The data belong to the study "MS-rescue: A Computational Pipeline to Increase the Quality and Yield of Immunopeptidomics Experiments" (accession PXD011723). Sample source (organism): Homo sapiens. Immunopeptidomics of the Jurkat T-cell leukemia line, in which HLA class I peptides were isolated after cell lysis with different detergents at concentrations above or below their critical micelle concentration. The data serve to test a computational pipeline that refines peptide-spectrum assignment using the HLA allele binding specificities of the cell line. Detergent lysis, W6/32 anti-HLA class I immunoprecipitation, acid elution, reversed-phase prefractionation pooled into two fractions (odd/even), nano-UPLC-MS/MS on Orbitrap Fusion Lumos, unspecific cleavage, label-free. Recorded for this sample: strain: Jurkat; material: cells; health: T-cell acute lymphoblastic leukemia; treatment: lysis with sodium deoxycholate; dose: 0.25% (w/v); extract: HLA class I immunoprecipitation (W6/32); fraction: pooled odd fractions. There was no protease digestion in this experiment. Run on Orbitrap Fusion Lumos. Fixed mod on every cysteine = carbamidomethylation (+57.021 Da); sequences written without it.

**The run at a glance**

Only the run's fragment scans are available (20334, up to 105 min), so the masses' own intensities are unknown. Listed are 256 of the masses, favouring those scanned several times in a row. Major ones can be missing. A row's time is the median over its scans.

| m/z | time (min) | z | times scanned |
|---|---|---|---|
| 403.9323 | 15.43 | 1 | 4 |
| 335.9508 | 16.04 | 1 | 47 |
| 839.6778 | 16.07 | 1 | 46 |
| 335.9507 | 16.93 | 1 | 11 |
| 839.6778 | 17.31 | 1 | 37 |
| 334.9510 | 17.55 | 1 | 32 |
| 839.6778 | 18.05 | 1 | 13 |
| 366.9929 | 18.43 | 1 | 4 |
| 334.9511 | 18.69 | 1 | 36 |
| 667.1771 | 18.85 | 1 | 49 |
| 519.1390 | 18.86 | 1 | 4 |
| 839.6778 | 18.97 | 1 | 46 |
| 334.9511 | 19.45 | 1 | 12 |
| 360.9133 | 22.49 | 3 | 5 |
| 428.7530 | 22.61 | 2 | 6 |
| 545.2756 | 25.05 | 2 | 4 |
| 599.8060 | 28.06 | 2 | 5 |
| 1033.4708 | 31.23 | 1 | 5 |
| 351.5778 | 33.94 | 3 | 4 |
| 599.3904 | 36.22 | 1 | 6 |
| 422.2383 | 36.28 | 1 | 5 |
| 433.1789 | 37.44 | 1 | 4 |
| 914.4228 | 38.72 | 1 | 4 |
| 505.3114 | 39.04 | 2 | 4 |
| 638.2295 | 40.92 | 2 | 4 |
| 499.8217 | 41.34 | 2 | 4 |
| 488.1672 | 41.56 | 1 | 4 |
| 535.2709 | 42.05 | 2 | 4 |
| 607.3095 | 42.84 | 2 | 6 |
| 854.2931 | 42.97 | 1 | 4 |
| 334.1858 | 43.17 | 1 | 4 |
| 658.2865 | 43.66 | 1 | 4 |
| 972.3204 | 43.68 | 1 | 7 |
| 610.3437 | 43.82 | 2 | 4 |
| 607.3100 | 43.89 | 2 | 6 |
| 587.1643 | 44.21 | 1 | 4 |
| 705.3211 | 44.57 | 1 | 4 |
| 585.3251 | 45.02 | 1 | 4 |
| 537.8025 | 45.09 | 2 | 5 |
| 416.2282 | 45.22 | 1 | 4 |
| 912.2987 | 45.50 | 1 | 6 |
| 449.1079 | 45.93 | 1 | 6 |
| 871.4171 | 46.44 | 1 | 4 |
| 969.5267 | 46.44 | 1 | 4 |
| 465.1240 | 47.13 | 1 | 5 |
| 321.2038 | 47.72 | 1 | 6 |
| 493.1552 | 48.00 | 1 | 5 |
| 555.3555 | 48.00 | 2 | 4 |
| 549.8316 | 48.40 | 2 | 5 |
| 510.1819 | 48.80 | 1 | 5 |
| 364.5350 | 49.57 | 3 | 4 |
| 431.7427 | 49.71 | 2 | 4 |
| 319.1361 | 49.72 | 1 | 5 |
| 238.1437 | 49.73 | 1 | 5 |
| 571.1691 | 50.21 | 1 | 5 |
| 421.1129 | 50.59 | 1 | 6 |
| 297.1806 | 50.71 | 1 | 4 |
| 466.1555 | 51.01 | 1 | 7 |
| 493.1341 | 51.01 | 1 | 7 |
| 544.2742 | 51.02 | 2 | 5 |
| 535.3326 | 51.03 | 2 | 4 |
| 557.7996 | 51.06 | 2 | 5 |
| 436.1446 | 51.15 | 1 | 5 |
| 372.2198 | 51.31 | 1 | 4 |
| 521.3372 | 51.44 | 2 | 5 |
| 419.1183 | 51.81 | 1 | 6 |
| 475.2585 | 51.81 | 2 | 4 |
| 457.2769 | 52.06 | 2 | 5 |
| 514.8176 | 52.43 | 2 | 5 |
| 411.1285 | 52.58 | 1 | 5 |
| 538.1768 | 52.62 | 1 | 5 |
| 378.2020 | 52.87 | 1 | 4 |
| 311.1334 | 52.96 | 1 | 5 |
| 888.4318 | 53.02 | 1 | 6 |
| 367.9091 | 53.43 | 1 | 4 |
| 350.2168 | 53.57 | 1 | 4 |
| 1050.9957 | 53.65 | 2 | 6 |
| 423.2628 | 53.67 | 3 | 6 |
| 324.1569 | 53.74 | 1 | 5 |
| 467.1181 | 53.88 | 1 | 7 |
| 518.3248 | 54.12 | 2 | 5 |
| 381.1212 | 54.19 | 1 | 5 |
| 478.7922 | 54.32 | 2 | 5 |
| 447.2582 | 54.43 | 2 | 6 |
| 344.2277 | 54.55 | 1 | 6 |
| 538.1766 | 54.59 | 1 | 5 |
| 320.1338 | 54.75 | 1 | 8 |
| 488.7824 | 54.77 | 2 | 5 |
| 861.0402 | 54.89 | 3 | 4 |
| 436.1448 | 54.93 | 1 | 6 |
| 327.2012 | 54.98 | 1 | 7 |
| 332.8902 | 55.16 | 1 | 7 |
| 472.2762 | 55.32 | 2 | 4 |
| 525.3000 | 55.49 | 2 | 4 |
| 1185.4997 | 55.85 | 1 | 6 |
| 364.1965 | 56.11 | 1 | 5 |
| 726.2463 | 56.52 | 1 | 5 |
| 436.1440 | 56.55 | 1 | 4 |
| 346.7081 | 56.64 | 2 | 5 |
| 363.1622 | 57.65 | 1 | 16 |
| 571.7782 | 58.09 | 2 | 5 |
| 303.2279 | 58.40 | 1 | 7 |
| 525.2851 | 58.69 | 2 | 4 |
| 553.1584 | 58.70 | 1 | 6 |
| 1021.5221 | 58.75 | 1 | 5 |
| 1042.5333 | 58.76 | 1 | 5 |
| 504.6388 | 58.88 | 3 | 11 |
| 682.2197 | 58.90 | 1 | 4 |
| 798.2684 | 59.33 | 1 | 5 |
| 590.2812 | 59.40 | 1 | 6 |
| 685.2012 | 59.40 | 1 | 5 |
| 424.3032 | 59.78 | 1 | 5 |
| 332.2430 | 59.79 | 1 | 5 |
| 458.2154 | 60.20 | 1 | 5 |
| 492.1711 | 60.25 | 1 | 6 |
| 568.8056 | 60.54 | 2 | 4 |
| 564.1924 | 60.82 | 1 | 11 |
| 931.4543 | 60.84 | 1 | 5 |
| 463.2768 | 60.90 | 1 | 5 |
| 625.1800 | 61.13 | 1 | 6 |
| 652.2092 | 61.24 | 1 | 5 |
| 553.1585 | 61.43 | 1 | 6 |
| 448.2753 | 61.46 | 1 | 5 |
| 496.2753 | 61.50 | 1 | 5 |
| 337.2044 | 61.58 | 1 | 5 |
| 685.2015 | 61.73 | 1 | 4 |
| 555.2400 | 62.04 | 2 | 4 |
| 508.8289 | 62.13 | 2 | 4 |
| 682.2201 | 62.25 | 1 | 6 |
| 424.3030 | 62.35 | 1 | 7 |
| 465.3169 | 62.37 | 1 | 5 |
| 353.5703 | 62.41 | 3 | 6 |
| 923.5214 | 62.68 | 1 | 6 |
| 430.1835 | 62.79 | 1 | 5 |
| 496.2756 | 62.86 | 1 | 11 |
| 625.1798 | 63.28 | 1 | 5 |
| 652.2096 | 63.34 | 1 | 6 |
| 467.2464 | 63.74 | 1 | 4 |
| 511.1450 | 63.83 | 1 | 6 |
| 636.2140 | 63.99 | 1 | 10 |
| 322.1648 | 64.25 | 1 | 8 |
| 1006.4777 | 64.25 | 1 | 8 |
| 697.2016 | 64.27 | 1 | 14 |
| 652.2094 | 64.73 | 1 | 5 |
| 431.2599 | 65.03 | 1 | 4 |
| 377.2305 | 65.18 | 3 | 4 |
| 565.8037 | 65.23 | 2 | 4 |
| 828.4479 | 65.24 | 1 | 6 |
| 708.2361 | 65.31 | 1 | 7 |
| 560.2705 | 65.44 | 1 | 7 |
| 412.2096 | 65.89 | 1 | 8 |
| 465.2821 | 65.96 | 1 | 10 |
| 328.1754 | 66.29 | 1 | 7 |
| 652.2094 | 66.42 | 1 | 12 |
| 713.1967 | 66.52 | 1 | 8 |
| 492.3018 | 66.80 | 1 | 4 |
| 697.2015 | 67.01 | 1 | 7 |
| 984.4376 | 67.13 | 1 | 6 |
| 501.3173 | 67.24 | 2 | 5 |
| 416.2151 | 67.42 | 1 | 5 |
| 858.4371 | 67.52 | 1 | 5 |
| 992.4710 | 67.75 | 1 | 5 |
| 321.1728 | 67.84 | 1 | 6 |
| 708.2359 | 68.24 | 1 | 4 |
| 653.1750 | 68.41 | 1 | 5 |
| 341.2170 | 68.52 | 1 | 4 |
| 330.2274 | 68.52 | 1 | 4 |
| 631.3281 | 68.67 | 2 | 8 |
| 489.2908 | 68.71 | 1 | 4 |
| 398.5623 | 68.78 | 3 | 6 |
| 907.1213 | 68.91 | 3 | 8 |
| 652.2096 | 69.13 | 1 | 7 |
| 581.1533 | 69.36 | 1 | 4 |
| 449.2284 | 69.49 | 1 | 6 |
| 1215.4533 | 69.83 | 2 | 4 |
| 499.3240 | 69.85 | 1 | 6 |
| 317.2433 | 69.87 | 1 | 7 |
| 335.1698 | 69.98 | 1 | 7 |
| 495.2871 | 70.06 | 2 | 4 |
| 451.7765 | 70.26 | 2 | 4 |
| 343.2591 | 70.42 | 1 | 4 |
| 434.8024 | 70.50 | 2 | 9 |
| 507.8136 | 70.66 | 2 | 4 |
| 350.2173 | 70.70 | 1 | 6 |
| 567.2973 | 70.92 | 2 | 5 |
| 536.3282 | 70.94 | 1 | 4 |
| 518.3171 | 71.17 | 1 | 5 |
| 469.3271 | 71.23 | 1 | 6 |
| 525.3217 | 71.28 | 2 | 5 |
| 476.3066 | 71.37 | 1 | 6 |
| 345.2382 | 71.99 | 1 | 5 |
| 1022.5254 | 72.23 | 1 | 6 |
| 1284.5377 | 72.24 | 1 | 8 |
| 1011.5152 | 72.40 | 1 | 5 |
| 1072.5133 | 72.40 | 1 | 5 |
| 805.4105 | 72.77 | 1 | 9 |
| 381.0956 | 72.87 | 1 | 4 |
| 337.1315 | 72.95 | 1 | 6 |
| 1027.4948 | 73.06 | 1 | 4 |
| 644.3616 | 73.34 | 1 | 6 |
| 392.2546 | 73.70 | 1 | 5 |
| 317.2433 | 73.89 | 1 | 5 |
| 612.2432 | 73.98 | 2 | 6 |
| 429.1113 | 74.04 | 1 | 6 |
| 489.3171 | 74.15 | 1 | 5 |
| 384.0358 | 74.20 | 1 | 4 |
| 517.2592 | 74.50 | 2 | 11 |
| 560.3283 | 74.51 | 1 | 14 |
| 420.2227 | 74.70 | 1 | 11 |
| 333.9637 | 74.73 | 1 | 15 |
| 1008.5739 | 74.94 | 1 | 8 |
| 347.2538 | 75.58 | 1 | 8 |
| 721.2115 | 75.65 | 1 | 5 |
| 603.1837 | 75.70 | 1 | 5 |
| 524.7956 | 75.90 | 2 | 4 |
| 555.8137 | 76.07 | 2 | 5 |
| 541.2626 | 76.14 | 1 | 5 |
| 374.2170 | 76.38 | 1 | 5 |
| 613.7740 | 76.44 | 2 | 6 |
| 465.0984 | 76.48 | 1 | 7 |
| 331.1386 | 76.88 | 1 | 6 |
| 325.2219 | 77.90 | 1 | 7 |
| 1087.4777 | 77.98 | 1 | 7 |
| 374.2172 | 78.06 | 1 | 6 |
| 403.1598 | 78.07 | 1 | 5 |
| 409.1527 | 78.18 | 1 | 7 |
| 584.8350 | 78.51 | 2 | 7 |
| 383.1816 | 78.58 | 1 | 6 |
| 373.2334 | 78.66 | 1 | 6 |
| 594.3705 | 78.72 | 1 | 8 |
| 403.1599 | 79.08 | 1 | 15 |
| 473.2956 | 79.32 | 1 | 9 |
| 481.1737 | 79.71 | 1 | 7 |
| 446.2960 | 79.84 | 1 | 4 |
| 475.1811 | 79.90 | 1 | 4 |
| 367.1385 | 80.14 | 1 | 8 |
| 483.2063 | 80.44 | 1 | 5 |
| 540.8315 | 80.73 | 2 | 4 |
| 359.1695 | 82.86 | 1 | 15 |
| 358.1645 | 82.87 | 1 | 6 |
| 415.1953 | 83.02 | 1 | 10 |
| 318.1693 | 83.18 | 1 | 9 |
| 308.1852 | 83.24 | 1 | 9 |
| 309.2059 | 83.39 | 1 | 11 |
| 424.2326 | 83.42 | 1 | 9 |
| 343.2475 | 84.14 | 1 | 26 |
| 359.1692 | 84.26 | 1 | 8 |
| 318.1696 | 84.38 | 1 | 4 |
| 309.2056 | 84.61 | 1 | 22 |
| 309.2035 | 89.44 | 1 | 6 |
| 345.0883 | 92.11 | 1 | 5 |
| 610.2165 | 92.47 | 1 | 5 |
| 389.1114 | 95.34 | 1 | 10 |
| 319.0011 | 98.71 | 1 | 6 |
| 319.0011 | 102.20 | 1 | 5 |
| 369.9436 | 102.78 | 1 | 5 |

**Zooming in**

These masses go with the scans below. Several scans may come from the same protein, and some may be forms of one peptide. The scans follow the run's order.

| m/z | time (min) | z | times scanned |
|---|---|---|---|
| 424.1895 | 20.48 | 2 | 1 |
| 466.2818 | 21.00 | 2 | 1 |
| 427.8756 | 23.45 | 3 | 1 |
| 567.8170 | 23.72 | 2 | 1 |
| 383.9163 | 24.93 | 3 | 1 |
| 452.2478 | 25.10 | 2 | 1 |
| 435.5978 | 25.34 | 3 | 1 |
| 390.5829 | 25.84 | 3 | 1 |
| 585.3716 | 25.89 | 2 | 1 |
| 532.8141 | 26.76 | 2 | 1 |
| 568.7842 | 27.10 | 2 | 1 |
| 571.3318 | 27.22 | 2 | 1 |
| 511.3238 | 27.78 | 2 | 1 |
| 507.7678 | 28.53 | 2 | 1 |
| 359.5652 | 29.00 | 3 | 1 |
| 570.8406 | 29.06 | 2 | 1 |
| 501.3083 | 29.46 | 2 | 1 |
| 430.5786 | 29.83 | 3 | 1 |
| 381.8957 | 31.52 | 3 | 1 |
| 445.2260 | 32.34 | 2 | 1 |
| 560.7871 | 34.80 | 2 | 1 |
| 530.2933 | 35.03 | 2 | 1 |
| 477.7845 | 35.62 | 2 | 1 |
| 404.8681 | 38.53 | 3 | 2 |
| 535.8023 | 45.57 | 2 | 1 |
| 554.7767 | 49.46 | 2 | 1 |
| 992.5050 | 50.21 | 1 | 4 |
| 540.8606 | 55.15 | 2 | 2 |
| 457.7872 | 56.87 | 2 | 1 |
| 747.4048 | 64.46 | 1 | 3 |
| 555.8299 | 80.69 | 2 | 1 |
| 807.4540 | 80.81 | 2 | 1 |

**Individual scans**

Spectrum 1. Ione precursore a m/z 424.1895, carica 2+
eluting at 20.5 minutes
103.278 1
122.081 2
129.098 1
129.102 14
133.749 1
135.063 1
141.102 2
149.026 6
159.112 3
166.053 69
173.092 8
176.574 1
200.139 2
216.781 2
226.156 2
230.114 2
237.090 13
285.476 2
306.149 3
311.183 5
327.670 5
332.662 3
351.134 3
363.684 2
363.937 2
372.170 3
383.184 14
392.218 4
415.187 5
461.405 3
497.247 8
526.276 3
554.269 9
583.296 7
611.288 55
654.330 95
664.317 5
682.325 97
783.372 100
Putative IDs:
- GPRGEGGAM[+15.9949] (confidence 99%)
Protein: Peroxisomal targeting signal 1 receptor (PEX5, P50542)
Labelled peaks: 166.05 (y1+), 173.09 (y2-CH4SO+), 230.11 (y3-CH4SO+), 237.09 (y2+), 306.15 (b7++), 311.18 (b3+), 332.66 (b8-H2O++), 351.13 (y4+), 415.19 (precursor-H2O++), 497.25 (b5+), 526.28 (a6+), 554.27 (b6+), 583.30 (a7+), 611.29 (b7+), 654.33 (a8+), 664.32 (b8-H2O+), 682.33 (b8+)

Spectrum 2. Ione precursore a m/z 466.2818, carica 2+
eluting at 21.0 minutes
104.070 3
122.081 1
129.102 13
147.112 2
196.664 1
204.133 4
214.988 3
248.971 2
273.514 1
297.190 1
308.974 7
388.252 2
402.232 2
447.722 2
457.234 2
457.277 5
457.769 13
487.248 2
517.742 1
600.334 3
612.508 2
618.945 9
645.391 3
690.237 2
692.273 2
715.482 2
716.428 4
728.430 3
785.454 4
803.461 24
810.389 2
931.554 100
Putative IDs:
- KSAEKALGK (confidence 99%)
Protein: Replication termination factor 2 (RTF2, Q9BY42)
Labelled peaks: 129.10 (y1-H2O+), 147.11 (y1+), 204.13 (y2+), 388.25 (y4+), 402.23 (y8++), 457.28 (precursor-H2O++), 457.77 (precursor-NH3++), 645.39 (y6+), 716.43 (y7+), 728.43 (b7+), 785.45 (b8+), 803.46 (y8+), 931.55 (precursor+)

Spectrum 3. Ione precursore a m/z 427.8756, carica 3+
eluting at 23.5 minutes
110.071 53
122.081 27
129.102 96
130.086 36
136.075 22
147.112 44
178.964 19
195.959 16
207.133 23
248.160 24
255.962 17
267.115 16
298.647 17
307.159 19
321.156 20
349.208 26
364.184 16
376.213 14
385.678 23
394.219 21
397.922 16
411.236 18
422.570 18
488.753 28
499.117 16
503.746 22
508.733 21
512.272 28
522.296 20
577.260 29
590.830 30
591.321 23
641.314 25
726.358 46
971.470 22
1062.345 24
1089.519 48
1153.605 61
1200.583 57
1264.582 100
Putative IDs:
- KM[+15.9949]LDHEYTTK (confidence 99%)
Protein: DNA topoisomerase 1 (TOP1, P11387)
Labelled peaks: 110.07 (immonium H), 129.10 (y1-H2O+), 130.09 (y1-NH3+), 136.08 (immonium Y), 147.11 (y1+), 248.16 (y2+), 321.16 (b5++), 349.21 (y3+), 385.68 (b6++), 503.75 (y8++), 508.73 (b8-H2O++), 512.27 (y4+), 577.26 (y9++), 641.31 (b5+), 1089.52 (y9-CH4SO+)

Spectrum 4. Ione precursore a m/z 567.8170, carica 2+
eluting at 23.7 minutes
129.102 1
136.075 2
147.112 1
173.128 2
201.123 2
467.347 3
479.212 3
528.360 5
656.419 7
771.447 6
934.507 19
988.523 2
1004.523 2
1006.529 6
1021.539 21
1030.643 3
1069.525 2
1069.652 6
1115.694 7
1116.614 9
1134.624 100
Putative IDs:
- LSYDQPRKK (confidence 99%)
Protein: Elongin-A (ELOA, Q14241)
Labelled peaks: 129.10 (y1-H2O+), 136.08 (immonium Y), 147.11 (y1+), 173.13 (a2+), 201.12 (b2+), 479.21 (b4+), 528.36 (y4+), 656.42 (y5+), 771.45 (y6+), 934.51 (y7+), 988.52 (b8+), 1004.52 (y8-NH3+), 1021.54 (y8+), 1134.62 (precursor+)

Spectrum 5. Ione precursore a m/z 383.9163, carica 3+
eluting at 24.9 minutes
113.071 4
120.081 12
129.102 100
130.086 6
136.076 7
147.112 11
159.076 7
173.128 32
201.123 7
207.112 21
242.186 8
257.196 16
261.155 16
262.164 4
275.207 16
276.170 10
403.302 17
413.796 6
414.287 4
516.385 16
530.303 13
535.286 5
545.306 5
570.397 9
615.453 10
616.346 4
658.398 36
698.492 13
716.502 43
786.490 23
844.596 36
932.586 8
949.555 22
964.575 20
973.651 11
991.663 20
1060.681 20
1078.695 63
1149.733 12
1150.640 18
Putative IDs:
- ASFKTVIKKK (confidence 99%)
Protein: Coiled-coil domain-containing protein 15 (CCDC15, Q0P6D6)
Labelled peaks: 120.08 (immonium F), 129.10 (y1-H2O+), 130.09 (y1-NH3+), 147.11 (y1+), 159.08 (b2+), 173.13 (int. TV-CO), 201.12 (int. TV), 242.19 (int. IK), 257.20 (y2-H2O+), 275.21 (y2+), 276.17 (int. FK), 403.30 (y3+), 413.80 (y7-H2O++), 414.29 (y7-NH3++), 516.39 (y4+), 535.29 (b5+), 615.45 (y5+), 616.35 (b6-H2O+), 698.49 (y6-H2O+), 716.50 (y6+), 844.60 (y7+), 973.65 (y8-H2O+), 991.66 (y8+), 1060.68 (y9-H2O+), 1078.70 (y9+), 1149.73 (precursor+)

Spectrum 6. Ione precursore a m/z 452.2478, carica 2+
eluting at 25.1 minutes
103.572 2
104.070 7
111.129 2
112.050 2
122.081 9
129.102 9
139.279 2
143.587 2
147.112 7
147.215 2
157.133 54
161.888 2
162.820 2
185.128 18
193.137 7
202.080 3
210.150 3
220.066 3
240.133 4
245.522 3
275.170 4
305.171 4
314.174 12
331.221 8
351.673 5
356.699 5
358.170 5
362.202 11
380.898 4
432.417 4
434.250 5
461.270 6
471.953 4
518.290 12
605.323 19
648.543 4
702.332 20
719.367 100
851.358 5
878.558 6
Putative IDs:
- ALNSGVSQK (confidence 99%)
Protein: DNA topoisomerase 2-alpha (TOP2A, P11388)
Labelled peaks: 129.10 (y1-H2O+), 147.11 (y1+), 157.13 (a2+), 185.13 (b2+), 202.08 (int. NS), 275.17 (y2+), 351.67 (y7-NH3++), 358.17 (int. NSGV), 362.20 (y3+), 461.27 (y4+), 518.29 (y5+), 605.32 (y6+), 702.33 (y7-NH3+), 719.37 (y7+)

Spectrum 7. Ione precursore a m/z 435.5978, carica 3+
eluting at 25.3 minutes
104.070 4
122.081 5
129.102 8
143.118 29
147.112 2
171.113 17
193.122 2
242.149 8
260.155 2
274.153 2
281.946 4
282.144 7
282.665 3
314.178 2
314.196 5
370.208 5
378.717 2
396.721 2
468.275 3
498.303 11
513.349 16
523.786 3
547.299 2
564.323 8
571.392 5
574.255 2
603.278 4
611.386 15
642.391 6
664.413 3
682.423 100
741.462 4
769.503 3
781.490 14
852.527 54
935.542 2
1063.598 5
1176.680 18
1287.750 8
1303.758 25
Putative IDs:
- KLQGHVEPLRK (confidence 99%)
Protein: E3 ubiquitin-protein ligase TRIM41 (TRIM41, Q8WV44)
Labelled peaks: 129.10 (y1-H2O+), 147.11 (y1+), 274.15 (b5-NH3++), 282.67 (b5++), 396.72 (b7++), 468.28 (y8++), 513.35 (y4+), 523.79 (y9-NH3++), 547.30 (b5-NH3+), 564.32 (b5+), 642.39 (y5+), 741.46 (y6+), 935.54 (y8+), 1063.60 (y9+), 1176.68 (y10+)

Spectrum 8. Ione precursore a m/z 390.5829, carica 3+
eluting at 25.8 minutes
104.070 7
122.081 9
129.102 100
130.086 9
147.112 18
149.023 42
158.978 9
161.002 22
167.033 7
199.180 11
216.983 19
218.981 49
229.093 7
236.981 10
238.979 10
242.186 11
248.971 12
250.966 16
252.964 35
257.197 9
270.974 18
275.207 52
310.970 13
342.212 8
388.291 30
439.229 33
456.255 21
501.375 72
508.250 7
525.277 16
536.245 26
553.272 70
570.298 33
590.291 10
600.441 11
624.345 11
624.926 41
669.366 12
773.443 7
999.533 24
Putative IDs:
- KVNNNVLIKK (confidence 99%)
Protein: Lysophospholipase D GDPD1 (GDPD1, Q8N9F7)
Labelled peaks: 129.10 (y1-H2O+), 130.09 (y1-NH3+), 147.11 (y1+), 257.20 (y2-H2O+), 275.21 (y2+), 342.21 (b3+), 388.29 (y3+), 439.23 (b4-NH3+), 456.26 (b4+), 501.38 (y4+), 553.27 (b5-NH3+), 570.30 (b5+), 600.44 (y5+), 669.37 (b6+)

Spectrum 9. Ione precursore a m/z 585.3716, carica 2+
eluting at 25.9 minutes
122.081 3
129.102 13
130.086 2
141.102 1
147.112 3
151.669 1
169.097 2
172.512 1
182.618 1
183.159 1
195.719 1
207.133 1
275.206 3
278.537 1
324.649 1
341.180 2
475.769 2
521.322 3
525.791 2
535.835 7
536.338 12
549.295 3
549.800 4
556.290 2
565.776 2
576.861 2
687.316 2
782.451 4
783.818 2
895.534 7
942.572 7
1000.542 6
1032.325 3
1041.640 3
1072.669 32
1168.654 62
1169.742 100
Putative IDs:
- KVNNNVLIKK (confidence 90%)
Protein: Lysophospholipase D GDPD1 (GDPD1, Q8N9F7)
Labelled peaks: 129.10 (y1-H2O+), 130.09 (y1-NH3+), 147.11 (y1+), 275.21 (y2+), 521.32 (y9++), 576.86 (precursor-NH3++), 782.45 (b7+), 895.53 (b8+), 942.57 (y8+), 1041.64 (y9+)

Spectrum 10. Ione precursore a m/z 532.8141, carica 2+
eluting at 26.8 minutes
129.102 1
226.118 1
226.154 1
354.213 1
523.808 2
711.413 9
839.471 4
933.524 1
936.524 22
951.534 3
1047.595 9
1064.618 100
Putative IDs:
- KPQPRPQTL (confidence 99%)
Protein: Dual specificity tyrosine-phosphorylation-regulated kinase 4 (DYRK4, Q9NR20)
Labelled peaks: 226.15 (b2+), 354.21 (b3+), 523.81 (precursor-H2O++), 711.41 (y6+), 839.47 (y7+), 933.52 (b8+), 936.52 (y8+), 1064.62 (precursor+)

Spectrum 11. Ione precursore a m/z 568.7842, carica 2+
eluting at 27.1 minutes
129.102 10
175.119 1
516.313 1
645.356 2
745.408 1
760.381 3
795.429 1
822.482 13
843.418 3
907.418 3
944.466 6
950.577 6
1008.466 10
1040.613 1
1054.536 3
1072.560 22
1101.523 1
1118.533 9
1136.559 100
Putative IDs:
- KTM[+15.9949]DEVIER (confidence 90%)
Protein: Retinal dehydrogenase 2 (ALDH1A2, O94788)
Labelled peaks: 175.12 (y1+), 516.31 (y4+), 645.36 (y5+), 760.38 (y6+), 843.42 (y7-CH4SO+), 907.42 (y7+), 944.47 (y8-CH4SO+), 1008.47 (y8+), 1136.56 (precursor+)

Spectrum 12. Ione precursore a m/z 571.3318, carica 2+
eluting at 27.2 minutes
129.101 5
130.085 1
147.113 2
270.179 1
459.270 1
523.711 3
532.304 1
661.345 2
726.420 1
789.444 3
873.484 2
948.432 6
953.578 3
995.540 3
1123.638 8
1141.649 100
Putative IDs:
- [-17.0265]-QLKKENGTLK (confidence 90%)
Protein: Cyclic AMP-dependent transcription factor ATF-6 alpha (ATF6, P18850)
Labelled peaks: 129.10 (y1-H2O+), 130.09 (y1-NH3+), 147.11 (y1+), 459.27 (y8++), 532.30 (y5+), 661.35 (y6+), 789.44 (y7+), 995.54 (b9+), 1141.65 (precursor+)

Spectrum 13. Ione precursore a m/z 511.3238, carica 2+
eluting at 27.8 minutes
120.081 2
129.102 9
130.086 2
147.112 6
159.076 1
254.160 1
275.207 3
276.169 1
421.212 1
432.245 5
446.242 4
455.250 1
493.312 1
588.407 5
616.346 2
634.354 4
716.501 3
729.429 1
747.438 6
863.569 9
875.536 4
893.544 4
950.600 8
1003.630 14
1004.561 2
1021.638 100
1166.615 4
Against scan 5, this peptide measures about 128.09 Da lighter. The peaks in common include that scan's b2+, y1+ and y2+. Shifted by that mass: that scan's y6+ to 588.41 (y5+ here), y7+ to 716.50 (y6+ here), y8+ to 863.57 (y7+ here), y9+ to 950.60 (y8+ here).
Putative IDs:
- ASFKTVIKK (confidence 99%)
Protein: Coiled-coil domain-containing protein 15 (CCDC15, Q0P6D6)
Labelled peaks: 120.08 (immonium F), 129.10 (y1-H2O+), 130.09 (y1-NH3+), 147.11 (y1+), 159.08 (b2+), 275.21 (y2+), 588.41 (y5+), 616.35 (b6-H2O+), 634.35 (b6+), 716.50 (y6+), 729.43 (b7-H2O+), 747.44 (b7+), 863.57 (y7+), 875.54 (b8+), 950.60 (y8+), 1021.64 (precursor+)

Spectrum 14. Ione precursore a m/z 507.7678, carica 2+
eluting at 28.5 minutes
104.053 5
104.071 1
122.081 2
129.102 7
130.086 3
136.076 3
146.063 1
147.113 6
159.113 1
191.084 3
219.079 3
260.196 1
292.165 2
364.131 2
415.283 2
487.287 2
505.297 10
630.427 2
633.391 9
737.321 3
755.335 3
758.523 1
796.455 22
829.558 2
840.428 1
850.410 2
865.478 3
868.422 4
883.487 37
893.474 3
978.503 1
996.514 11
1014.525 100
Putative IDs:
- MSYKGSTLK (confidence 99%)
Protein: Folliculin-interacting protein 1 (FNIP1, Q8TF40) (or a close relative)
Labelled peaks: 104.05 (immonium M), 129.10 (y1-H2O+), 130.09 (y1-NH3+), 136.08 (immonium Y), 147.11 (y1+), 191.08 (a2+), 219.08 (b2+), 260.20 (y2+), 292.17 (int. YK), 364.13 (b3-H2O+), 487.29 (y5-H2O+), 505.30 (y5+), 633.39 (y6+), 737.32 (b7-H2O+), 755.34 (b7+), 796.46 (y7+), 840.43 (a8+), 850.41 (b8-H2O+), 865.48 (y8-H2O+), 868.42 (b8+), 883.49 (y8+), 1014.53 (precursor+)

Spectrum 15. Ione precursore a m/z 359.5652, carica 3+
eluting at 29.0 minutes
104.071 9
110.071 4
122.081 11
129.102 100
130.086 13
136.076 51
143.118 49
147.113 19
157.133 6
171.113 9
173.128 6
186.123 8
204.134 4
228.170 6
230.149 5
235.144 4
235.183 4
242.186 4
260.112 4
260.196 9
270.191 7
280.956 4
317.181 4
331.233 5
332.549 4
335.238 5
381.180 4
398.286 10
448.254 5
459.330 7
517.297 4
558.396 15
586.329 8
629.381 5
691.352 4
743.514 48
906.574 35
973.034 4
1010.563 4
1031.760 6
Putative IDs:
- AVYGKVKALK (confidence 99%)
Protein: 2-5A-dependent ribonuclease (RNASEL, Q05823)
Labelled peaks: 129.10 (y1-H2O+), 130.09 (y1-NH3+), 136.08 (immonium Y), 143.12 (a2+), 147.11 (y1+), 171.11 (b2+), 186.12 (int. GK), 228.17 (int. KV), 242.19 (y2-H2O+), 260.20 (y2+), 331.23 (y3+), 335.24 (y6-NH3++), 448.25 (int. VYGK), 459.33 (y4+), 558.40 (y5+), 743.51 (y7+), 906.57 (y8+)

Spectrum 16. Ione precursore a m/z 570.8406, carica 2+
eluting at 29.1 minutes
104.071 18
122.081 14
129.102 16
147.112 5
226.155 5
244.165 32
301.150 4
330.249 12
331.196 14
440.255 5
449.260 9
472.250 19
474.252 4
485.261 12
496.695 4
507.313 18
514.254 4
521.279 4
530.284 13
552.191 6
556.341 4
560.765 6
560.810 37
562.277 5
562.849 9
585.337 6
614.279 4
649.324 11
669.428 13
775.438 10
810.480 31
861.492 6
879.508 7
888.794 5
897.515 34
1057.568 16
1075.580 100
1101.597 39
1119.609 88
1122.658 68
Putative IDs:
- RTVDLPKSPK (confidence 99%)
Protein: Protein THEMIS (THEMIS, Q8N1K5)
Labelled peaks: 129.10 (y1-H2O+), 147.11 (y1+), 226.16 (y2-H2O+), 244.17 (y2+), 331.20 (y3+), 440.26 (b8-H2O++), 449.26 (b8++), 472.25 (b4+), 556.34 (y5+), 585.34 (b5+), 669.43 (y6+), 810.48 (b7+), 879.51 (b8-H2O+), 897.52 (b8+)

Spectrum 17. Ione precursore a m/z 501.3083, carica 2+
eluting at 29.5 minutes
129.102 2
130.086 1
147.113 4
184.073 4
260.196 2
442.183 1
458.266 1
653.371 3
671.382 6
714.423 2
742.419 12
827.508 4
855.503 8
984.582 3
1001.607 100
Putative IDs:
- RITATQALK (confidence 90%)
Protein: Cyclin-dependent kinase 7 (CDK7, P50613)
Labelled peaks: 129.10 (y1-H2O+), 130.09 (y1-NH3+), 147.11 (y1+), 260.20 (y2+), 653.37 (b6-H2O+), 671.38 (b6+), 714.42 (a7+), 742.42 (b7+), 827.51 (a8+), 855.50 (b8+), 1001.61 (precursor+)

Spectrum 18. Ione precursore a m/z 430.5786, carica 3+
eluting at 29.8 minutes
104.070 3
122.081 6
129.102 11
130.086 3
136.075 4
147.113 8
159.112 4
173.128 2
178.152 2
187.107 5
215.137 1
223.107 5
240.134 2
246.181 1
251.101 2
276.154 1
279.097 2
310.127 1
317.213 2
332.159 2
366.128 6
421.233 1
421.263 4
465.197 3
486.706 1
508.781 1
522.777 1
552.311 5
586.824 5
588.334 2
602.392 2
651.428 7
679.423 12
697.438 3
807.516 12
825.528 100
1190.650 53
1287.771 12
Putative IDs:
- VSYDPRKPTVK (confidence 99%)
Protein: Elongin-A (ELOA, Q14241)
Labelled peaks: 129.10 (y1-H2O+), 130.09 (y1-NH3+), 136.08 (immonium Y), 147.11 (y1+), 159.11 (a2+), 187.11 (b2+), 223.11 (int. SY-CO), 246.18 (y2+), 251.10 (int. SY), 279.10 (int. YD), 332.16 (b3-H2O+), 366.13 (int. SYD), 465.20 (b4+), 522.78 (b9++), 552.31 (y9++), 586.82 (y10-H2O++), 679.42 (int. PRKPTV), 807.52 (y7-H2O+), 825.53 (y7+), 1190.65 (y10+)

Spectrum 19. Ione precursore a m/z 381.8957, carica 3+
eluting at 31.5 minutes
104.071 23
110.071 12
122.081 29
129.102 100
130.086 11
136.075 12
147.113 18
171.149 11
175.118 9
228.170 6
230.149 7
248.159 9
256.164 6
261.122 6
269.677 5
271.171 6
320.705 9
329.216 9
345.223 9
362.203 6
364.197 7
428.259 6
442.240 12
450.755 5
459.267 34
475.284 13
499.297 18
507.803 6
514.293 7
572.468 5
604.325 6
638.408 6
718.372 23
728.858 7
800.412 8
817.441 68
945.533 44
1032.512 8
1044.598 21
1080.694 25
Putative IDs:
- VVKVNENLTK (confidence 99%)
Protein: G2/mitotic-specific cyclin-B2 (CCNB2, O95067)
Labelled peaks: 129.10 (y1-H2O+), 130.09 (y1-NH3+), 147.11 (y1+), 171.15 (a2+), 228.17 (int. VK), 230.15 (y2-H2O+), 248.16 (y2+), 475.28 (y4+), 514.29 (y9-NH3++), 604.33 (y5+), 718.37 (y6+), 800.41 (y7-NH3+), 817.44 (y7+), 945.53 (y8+), 1044.60 (y9+)

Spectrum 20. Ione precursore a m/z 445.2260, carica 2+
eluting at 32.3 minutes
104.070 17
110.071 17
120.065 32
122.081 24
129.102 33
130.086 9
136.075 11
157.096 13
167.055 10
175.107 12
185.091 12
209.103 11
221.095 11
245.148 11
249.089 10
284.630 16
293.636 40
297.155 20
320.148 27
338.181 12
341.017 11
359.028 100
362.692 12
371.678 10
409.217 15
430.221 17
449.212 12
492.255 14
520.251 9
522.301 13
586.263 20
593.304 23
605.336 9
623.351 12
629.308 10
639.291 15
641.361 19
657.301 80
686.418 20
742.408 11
Putative IDs:
- M[+15.9949]TTVHAIT (confidence 99%)
Protein: Glyceraldehyde-3-phosphate dehydrogenase (GAPDH, P04406)
Labelled peaks: 110.07 (immonium H), 120.07 (y1+), 185.09 (b2-CH4SO+), 209.10 (int. HA), 221.10 (a2+), 249.09 (b2+), 284.63 (b5-H2O++), 293.64 (b5++), 320.15 (b6-H2O++), 338.18 (int. TVH), 409.22 (int. TVHA), 522.30 (y5-H2O+), 586.26 (b5+), 593.30 (b6-CH4SO+), 623.35 (y6-H2O+), 629.31 (a6+), 639.29 (b6-H2O+), 641.36 (y6+), 657.30 (b6+), 742.41 (y7+)

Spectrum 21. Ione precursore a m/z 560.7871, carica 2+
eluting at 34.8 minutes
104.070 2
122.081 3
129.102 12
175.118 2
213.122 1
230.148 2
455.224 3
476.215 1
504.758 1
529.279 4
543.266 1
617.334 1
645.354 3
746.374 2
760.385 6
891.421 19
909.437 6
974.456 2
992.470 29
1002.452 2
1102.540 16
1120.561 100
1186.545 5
Against scan 11, the neutral mass is about 15.99 Da lighter. Recurring here: that scan's y1+, y5+ and y6+. Shifted by that mass: scan 11's y7+ to 891.42, y8+ to 992.47.
Putative IDs:
- KTMDEVIER (confidence 99%)
Protein: Retinal dehydrogenase 2 (ALDH1A2, O94788)
Labelled peaks: 175.12 (y1+), 213.12 (b2-NH3+), 230.15 (b2+), 476.22 (b4+), 645.35 (y5+), 760.39 (y6+), 891.42 (y7+), 974.46 (y8-H2O+), 992.47 (y8+), 1120.56 (precursor+)

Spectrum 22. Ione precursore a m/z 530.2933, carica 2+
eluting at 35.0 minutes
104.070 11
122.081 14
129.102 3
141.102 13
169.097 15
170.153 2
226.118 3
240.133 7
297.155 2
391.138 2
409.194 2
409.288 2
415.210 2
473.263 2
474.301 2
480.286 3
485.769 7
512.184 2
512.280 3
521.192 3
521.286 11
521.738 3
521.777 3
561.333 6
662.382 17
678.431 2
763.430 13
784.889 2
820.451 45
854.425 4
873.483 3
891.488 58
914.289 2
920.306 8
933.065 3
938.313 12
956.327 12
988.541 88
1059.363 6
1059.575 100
Putative IDs:
- APAGTTSSRVL (confidence 99%)
Protein: E3 ubiquitin-protein ligase ZFP91 (ZFP91, Q96JP5)
Labelled peaks: 141.10 (a2+), 169.10 (b2+), 226.12 (int. PAG), 240.13 (b3+), 297.16 (b4+), 415.21 (b9++), 474.30 (y4+), 485.77 (y10-H2O++), 521.29 (precursor-H2O++), 521.78 (precursor-NH3++), 561.33 (y5+), 662.38 (y6+), 763.43 (y7+), 820.45 (y8+), 873.48 (y9-H2O+), 891.49 (y9+), 988.54 (y10+), 1059.58 (precursor+)

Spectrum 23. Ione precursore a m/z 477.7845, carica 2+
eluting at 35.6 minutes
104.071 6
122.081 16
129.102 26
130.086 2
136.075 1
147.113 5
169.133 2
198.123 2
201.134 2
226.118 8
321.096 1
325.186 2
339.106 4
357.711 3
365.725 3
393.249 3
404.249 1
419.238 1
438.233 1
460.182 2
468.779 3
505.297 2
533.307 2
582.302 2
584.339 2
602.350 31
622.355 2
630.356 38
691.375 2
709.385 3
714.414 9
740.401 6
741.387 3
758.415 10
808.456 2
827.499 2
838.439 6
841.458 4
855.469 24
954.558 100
Putative IDs:
- [-17.0265]-QLKPTASVK (confidence 99%)
Protein: G2/mitotic-specific cyclin-B2 (CCNB2, O95067)
Labelled peaks: 129.10 (y1-H2O+), 130.09 (y1-NH3+), 147.11 (y1+), 365.73 (y7++), 404.25 (y4+), 468.78 (precursor-H2O++), 505.30 (y5+), 533.31 (b5-H2O+), 584.34 (y6-H2O+), 602.35 (y6+), 622.36 (b6+), 691.38 (b7-H2O+), 709.39 (b7+), 808.46 (b8+), 954.56 (precursor+)

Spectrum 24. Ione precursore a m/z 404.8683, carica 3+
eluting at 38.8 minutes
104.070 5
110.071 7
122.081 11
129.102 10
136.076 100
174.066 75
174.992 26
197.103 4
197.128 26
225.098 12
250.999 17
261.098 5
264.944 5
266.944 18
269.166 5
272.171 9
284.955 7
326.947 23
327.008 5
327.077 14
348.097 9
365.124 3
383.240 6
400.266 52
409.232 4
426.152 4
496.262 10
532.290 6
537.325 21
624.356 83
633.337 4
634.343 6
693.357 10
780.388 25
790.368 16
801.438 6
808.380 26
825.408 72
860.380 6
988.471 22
Putative IDs: no confident match

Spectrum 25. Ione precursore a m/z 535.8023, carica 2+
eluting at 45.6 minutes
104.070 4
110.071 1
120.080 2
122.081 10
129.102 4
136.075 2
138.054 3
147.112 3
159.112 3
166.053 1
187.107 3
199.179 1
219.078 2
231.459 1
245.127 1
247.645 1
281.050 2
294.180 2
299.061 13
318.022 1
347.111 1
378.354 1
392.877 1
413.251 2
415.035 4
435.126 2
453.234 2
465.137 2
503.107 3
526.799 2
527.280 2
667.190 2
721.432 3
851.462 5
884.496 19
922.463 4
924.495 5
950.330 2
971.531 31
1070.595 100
Putative IDs:
- VSYGRLTFK (confidence 99%)
Protein: Glutamate dehydrogenase 2, mitochondrial (GLUD2, P49448) (or a close relative)
Labelled peaks: 120.08 (immonium F), 129.10 (y1-H2O+), 136.08 (immonium Y), 147.11 (y1+), 159.11 (a2+), 187.11 (b2+), 294.18 (y2+), 526.80 (precursor-H2O++), 721.43 (y6+), 884.50 (y7+), 924.50 (b8+), 971.53 (y8+), 1070.60 (precursor+)

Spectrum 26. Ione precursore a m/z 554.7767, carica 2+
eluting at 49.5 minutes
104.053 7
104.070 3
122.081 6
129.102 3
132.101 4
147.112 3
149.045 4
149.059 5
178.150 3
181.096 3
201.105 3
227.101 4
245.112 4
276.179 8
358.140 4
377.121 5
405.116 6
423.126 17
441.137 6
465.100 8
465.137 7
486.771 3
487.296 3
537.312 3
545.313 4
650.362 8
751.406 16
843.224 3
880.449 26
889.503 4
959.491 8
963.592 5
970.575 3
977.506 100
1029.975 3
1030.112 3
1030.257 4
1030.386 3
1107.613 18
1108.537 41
Putative IDs:
- MPETYQARL (confidence 99%)
Protein: Ribonuclease H2 subunit A (RNASEH2A, O75792)
Labelled peaks: 104.05 (immonium M), 132.10 (y1+), 201.11 (a2+), 227.10 (int. PE), 358.14 (b3+), 487.30 (y4+), 650.36 (y5+), 751.41 (y6+), 880.45 (y7+), 959.49 (y8-H2O+), 977.51 (y8+), 1108.54 (precursor+)

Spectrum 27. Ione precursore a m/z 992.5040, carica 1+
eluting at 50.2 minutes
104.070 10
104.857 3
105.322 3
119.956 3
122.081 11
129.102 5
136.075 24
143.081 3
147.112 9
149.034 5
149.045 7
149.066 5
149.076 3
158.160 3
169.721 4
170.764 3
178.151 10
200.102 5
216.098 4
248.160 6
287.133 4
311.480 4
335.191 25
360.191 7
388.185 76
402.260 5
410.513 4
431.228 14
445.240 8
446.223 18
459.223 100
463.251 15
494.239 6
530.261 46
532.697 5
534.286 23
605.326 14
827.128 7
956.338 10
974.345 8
Putative IDs:
- [-17.0265]-QLYAAQSTK (confidence 99%)
Protein: Putative lipid scramblase CLPTM1 (CLPTM1, O96005)
Labelled peaks: 129.10 (y1-H2O+), 136.08 (immonium Y), 143.08 (int. AA), 147.11 (y1+), 200.10 (int. AQ), 216.10 (int. QS), 248.16 (y2+), 287.13 (int. AQS), 335.19 (y3+), 360.19 (a3+), 388.19 (b3+), 431.23 (a4+), 445.24 (y4-H2O+), 446.22 (y4-NH3+), 459.22 (b4+), 463.25 (y4+), 530.26 (b5+), 534.29 (y5+), 605.33 (y6+)

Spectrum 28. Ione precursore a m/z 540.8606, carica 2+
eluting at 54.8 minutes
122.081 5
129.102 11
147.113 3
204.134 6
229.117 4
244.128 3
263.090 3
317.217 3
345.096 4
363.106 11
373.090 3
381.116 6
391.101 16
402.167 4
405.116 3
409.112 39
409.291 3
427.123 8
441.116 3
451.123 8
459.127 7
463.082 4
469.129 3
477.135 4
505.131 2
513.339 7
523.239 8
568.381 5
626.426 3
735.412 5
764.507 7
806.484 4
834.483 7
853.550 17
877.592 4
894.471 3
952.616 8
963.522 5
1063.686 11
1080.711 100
Putative IDs:
- KVNIIPVIGK (confidence 99%)
Protein: Septin-1 (SEPTIN1, Q8WYJ6)
Labelled peaks: 129.10 (y1-H2O+), 147.11 (y1+), 204.13 (y2+), 317.22 (y3+), 513.34 (y5+), 568.38 (b5+), 626.43 (y6+), 764.51 (b7+), 853.55 (y8+), 877.59 (b8+), 952.62 (y9+), 1080.71 (precursor+)

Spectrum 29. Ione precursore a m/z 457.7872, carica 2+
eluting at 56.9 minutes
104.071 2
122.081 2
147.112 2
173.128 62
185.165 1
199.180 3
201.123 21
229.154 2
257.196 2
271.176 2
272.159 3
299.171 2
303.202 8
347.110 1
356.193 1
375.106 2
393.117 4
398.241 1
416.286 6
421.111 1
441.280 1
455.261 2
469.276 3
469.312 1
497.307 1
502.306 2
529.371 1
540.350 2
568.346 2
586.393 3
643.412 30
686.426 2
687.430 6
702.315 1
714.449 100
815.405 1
Putative IDs:
- SLAGGIIGVK (confidence 99%)
Protein: Heterogeneous nuclear ribonucleoprotein K (HNRNPK, P61978)
Labelled peaks: 147.11 (y1+), 173.13 (a2+), 201.12 (b2+), 229.15 (y2-NH3+), 272.16 (b3+), 299.17 (int. LAGG), 303.20 (y3+), 416.29 (y4+), 529.37 (y5+), 586.39 (y6+), 643.41 (y7+), 714.45 (y8+)

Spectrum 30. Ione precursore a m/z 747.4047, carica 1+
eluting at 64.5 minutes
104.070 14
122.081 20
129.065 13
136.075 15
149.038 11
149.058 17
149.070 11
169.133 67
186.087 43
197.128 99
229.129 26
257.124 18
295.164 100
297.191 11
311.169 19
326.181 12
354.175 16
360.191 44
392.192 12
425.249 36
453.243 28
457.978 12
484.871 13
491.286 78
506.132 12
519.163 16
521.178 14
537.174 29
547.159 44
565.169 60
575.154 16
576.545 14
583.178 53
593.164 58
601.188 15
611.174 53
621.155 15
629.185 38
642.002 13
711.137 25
Putative IDs:
- GAGAPVYL (confidence 90%)
Protein: Histone H2A type 1 (H2AC11, P0C0S8) (or a close relative)
Labelled peaks: 129.07 (b2+), 136.08 (immonium Y), 186.09 (b3+), 229.13 (a4+), 257.12 (b4+), 295.16 (y2+), 326.18 (a5+), 354.18 (b5+), 360.19 (int. PVY), 425.25 (a6+), 453.24 (b6+), 491.29 (y4+)

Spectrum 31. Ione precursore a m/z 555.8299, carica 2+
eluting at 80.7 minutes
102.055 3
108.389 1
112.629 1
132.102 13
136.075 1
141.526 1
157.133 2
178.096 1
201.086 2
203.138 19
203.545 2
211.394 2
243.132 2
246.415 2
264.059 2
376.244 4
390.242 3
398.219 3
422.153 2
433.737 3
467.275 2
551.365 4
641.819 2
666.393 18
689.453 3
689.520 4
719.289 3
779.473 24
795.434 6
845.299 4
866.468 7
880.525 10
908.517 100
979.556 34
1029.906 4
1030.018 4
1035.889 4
Putative IDs:
- LPRLADLEAL (confidence 99%)
Protein: Ribonuclease H2 subunit A (RNASEH2A, O75792)
Labelled peaks: 102.06 (immonium E), 132.10 (y1+), 201.09 (int. EA), 203.14 (y2+), 243.13 (int. LE), 390.24 (b7++), 551.37 (b5+), 666.39 (b6+), 779.47 (b7+), 880.53 (a8+), 908.52 (b8+), 979.56 (b9+)

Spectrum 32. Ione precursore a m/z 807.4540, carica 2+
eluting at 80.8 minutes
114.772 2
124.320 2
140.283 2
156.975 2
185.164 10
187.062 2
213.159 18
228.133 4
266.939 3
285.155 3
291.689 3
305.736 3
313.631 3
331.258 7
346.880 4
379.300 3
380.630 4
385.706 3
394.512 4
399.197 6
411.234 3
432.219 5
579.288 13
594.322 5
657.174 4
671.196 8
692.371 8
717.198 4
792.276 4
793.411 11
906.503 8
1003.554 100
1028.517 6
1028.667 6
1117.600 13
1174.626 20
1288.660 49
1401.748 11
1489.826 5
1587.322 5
Putative IDs:
- LVINGNPITIFQER (confidence 99%)
Protein: Glyceraldehyde-3-phosphate dehydrogenase (GAPDH, P04406)
Labelled peaks: 185.16 (a2+), 213.16 (b2+), 228.13 (int. IN), 285.16 (int. ING), 399.20 (int. INGN), 432.22 (y3+), 579.29 (y4+), 594.32 (b6-NH3+), 692.37 (y5+), 793.41 (y6+), 906.50 (y7+), 1003.55 (y8+), 1117.60 (y9+), 1174.63 (y10+), 1288.66 (y11+), 1401.75 (y12+)

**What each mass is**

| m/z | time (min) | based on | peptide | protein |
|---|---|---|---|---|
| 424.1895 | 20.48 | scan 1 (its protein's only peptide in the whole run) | GPRGEGGAM[+15.9949] | PEX5 (rests on one peptide) |
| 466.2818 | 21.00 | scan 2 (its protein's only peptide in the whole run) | KSAEKALGK | RTF2 (rests on one peptide) |
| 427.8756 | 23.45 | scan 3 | KM[+15.9949]LDHEYTTK | TOP1 |
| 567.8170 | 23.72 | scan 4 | LSYDQPRKK | ELOA |
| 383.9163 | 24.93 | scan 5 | ASFKTVIKKK | CCDC15 |
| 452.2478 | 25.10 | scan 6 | ALNSGVSQK | TOP2A |
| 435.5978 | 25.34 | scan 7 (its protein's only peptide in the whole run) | KLQGHVEPLRK | TRIM41 (rests on one peptide) |
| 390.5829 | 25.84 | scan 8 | KVNNNVLIKK | GDPD1 |
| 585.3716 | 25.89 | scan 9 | KVNNNVLIKK | GDPD1 |
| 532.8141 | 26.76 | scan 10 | KPQPRPQTL | DYRK4 |
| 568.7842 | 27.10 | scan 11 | KTM[+15.9949]DEVIER | ALDH1A2 |
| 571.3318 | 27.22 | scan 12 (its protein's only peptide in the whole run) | [-17.0265]-QLKKENGTLK | ATF6 (rests on one peptide) |
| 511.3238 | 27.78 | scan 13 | ASFKTVIKK | CCDC15 |
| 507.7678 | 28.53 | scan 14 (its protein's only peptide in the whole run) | MSYKGSTLK | FNIP1 (or a close relative) (rests on one peptide) |
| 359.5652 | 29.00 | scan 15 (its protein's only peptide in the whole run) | AVYGKVKALK | RNASEL (rests on one peptide) |
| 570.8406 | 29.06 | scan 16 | RTVDLPKSPK | THEMIS |
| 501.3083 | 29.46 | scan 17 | RITATQALK | CDK7 |
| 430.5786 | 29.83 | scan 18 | VSYDPRKPTVK | ELOA |
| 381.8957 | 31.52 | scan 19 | VVKVNENLTK | CCNB2 |
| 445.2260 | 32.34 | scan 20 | M[+15.9949]TTVHAIT | GAPDH |
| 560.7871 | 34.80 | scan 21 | KTMDEVIER | ALDH1A2 |
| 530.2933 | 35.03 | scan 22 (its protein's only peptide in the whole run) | APAGTTSSRVL | ZFP91 (rests on one peptide) |
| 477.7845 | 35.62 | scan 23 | [-17.0265]-QLKPTASVK | CCNB2 |
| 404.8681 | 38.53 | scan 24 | no label | - |
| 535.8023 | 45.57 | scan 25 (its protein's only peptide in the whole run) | VSYGRLTFK | GLUD2 (or a close relative) (rests on one peptide) |
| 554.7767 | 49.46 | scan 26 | MPETYQARL | RNASEH2A |
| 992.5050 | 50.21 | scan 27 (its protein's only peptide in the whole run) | [-17.0265]-QLYAAQSTK | CLPTM1 (rests on one peptide) |
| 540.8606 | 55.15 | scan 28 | KVNIIPVIGK | SEPTIN1 |
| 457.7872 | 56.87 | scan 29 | SLAGGIIGVK | HNRNPK |
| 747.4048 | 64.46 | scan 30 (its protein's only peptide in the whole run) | GAGAPVYL | H2AC11 (or a close relative) (rests on one peptide) |
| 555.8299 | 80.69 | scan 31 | LPRLADLEAL | RNASEH2A |
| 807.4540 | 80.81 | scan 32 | LVINGNPITIFQER | GAPDH |

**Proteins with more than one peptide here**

- Scans 4 and 18: 2 peptides of Elongin-A (ELOA, Q14241). These scans cover residues 411-419 and 742-752 of its 772 residues.
- Scans 5 and 13: 2 peptides of Coiled-coil domain-containing protein 15 (CCDC15, Q0P6D6). These scans cover residues 185-194 of its 951 residues.
- Scans 19 and 23: 2 peptides of G2/mitotic-specific cyclin-B2 (CCNB2, O95067). These scans cover residues 71-79 and 351-360 of its 398 residues.
- Scans 20 and 32: 2 peptides of Glyceraldehyde-3-phosphate dehydrogenase (GAPDH, P04406). These scans cover residues 67-80 and 175-182 of its 335 residues.
- Scans 26 and 31: 2 peptides of Ribonuclease H2 subunit A (RNASEH2A, O75792). These scans cover residues 54-63 and 145-153 of its 299 residues.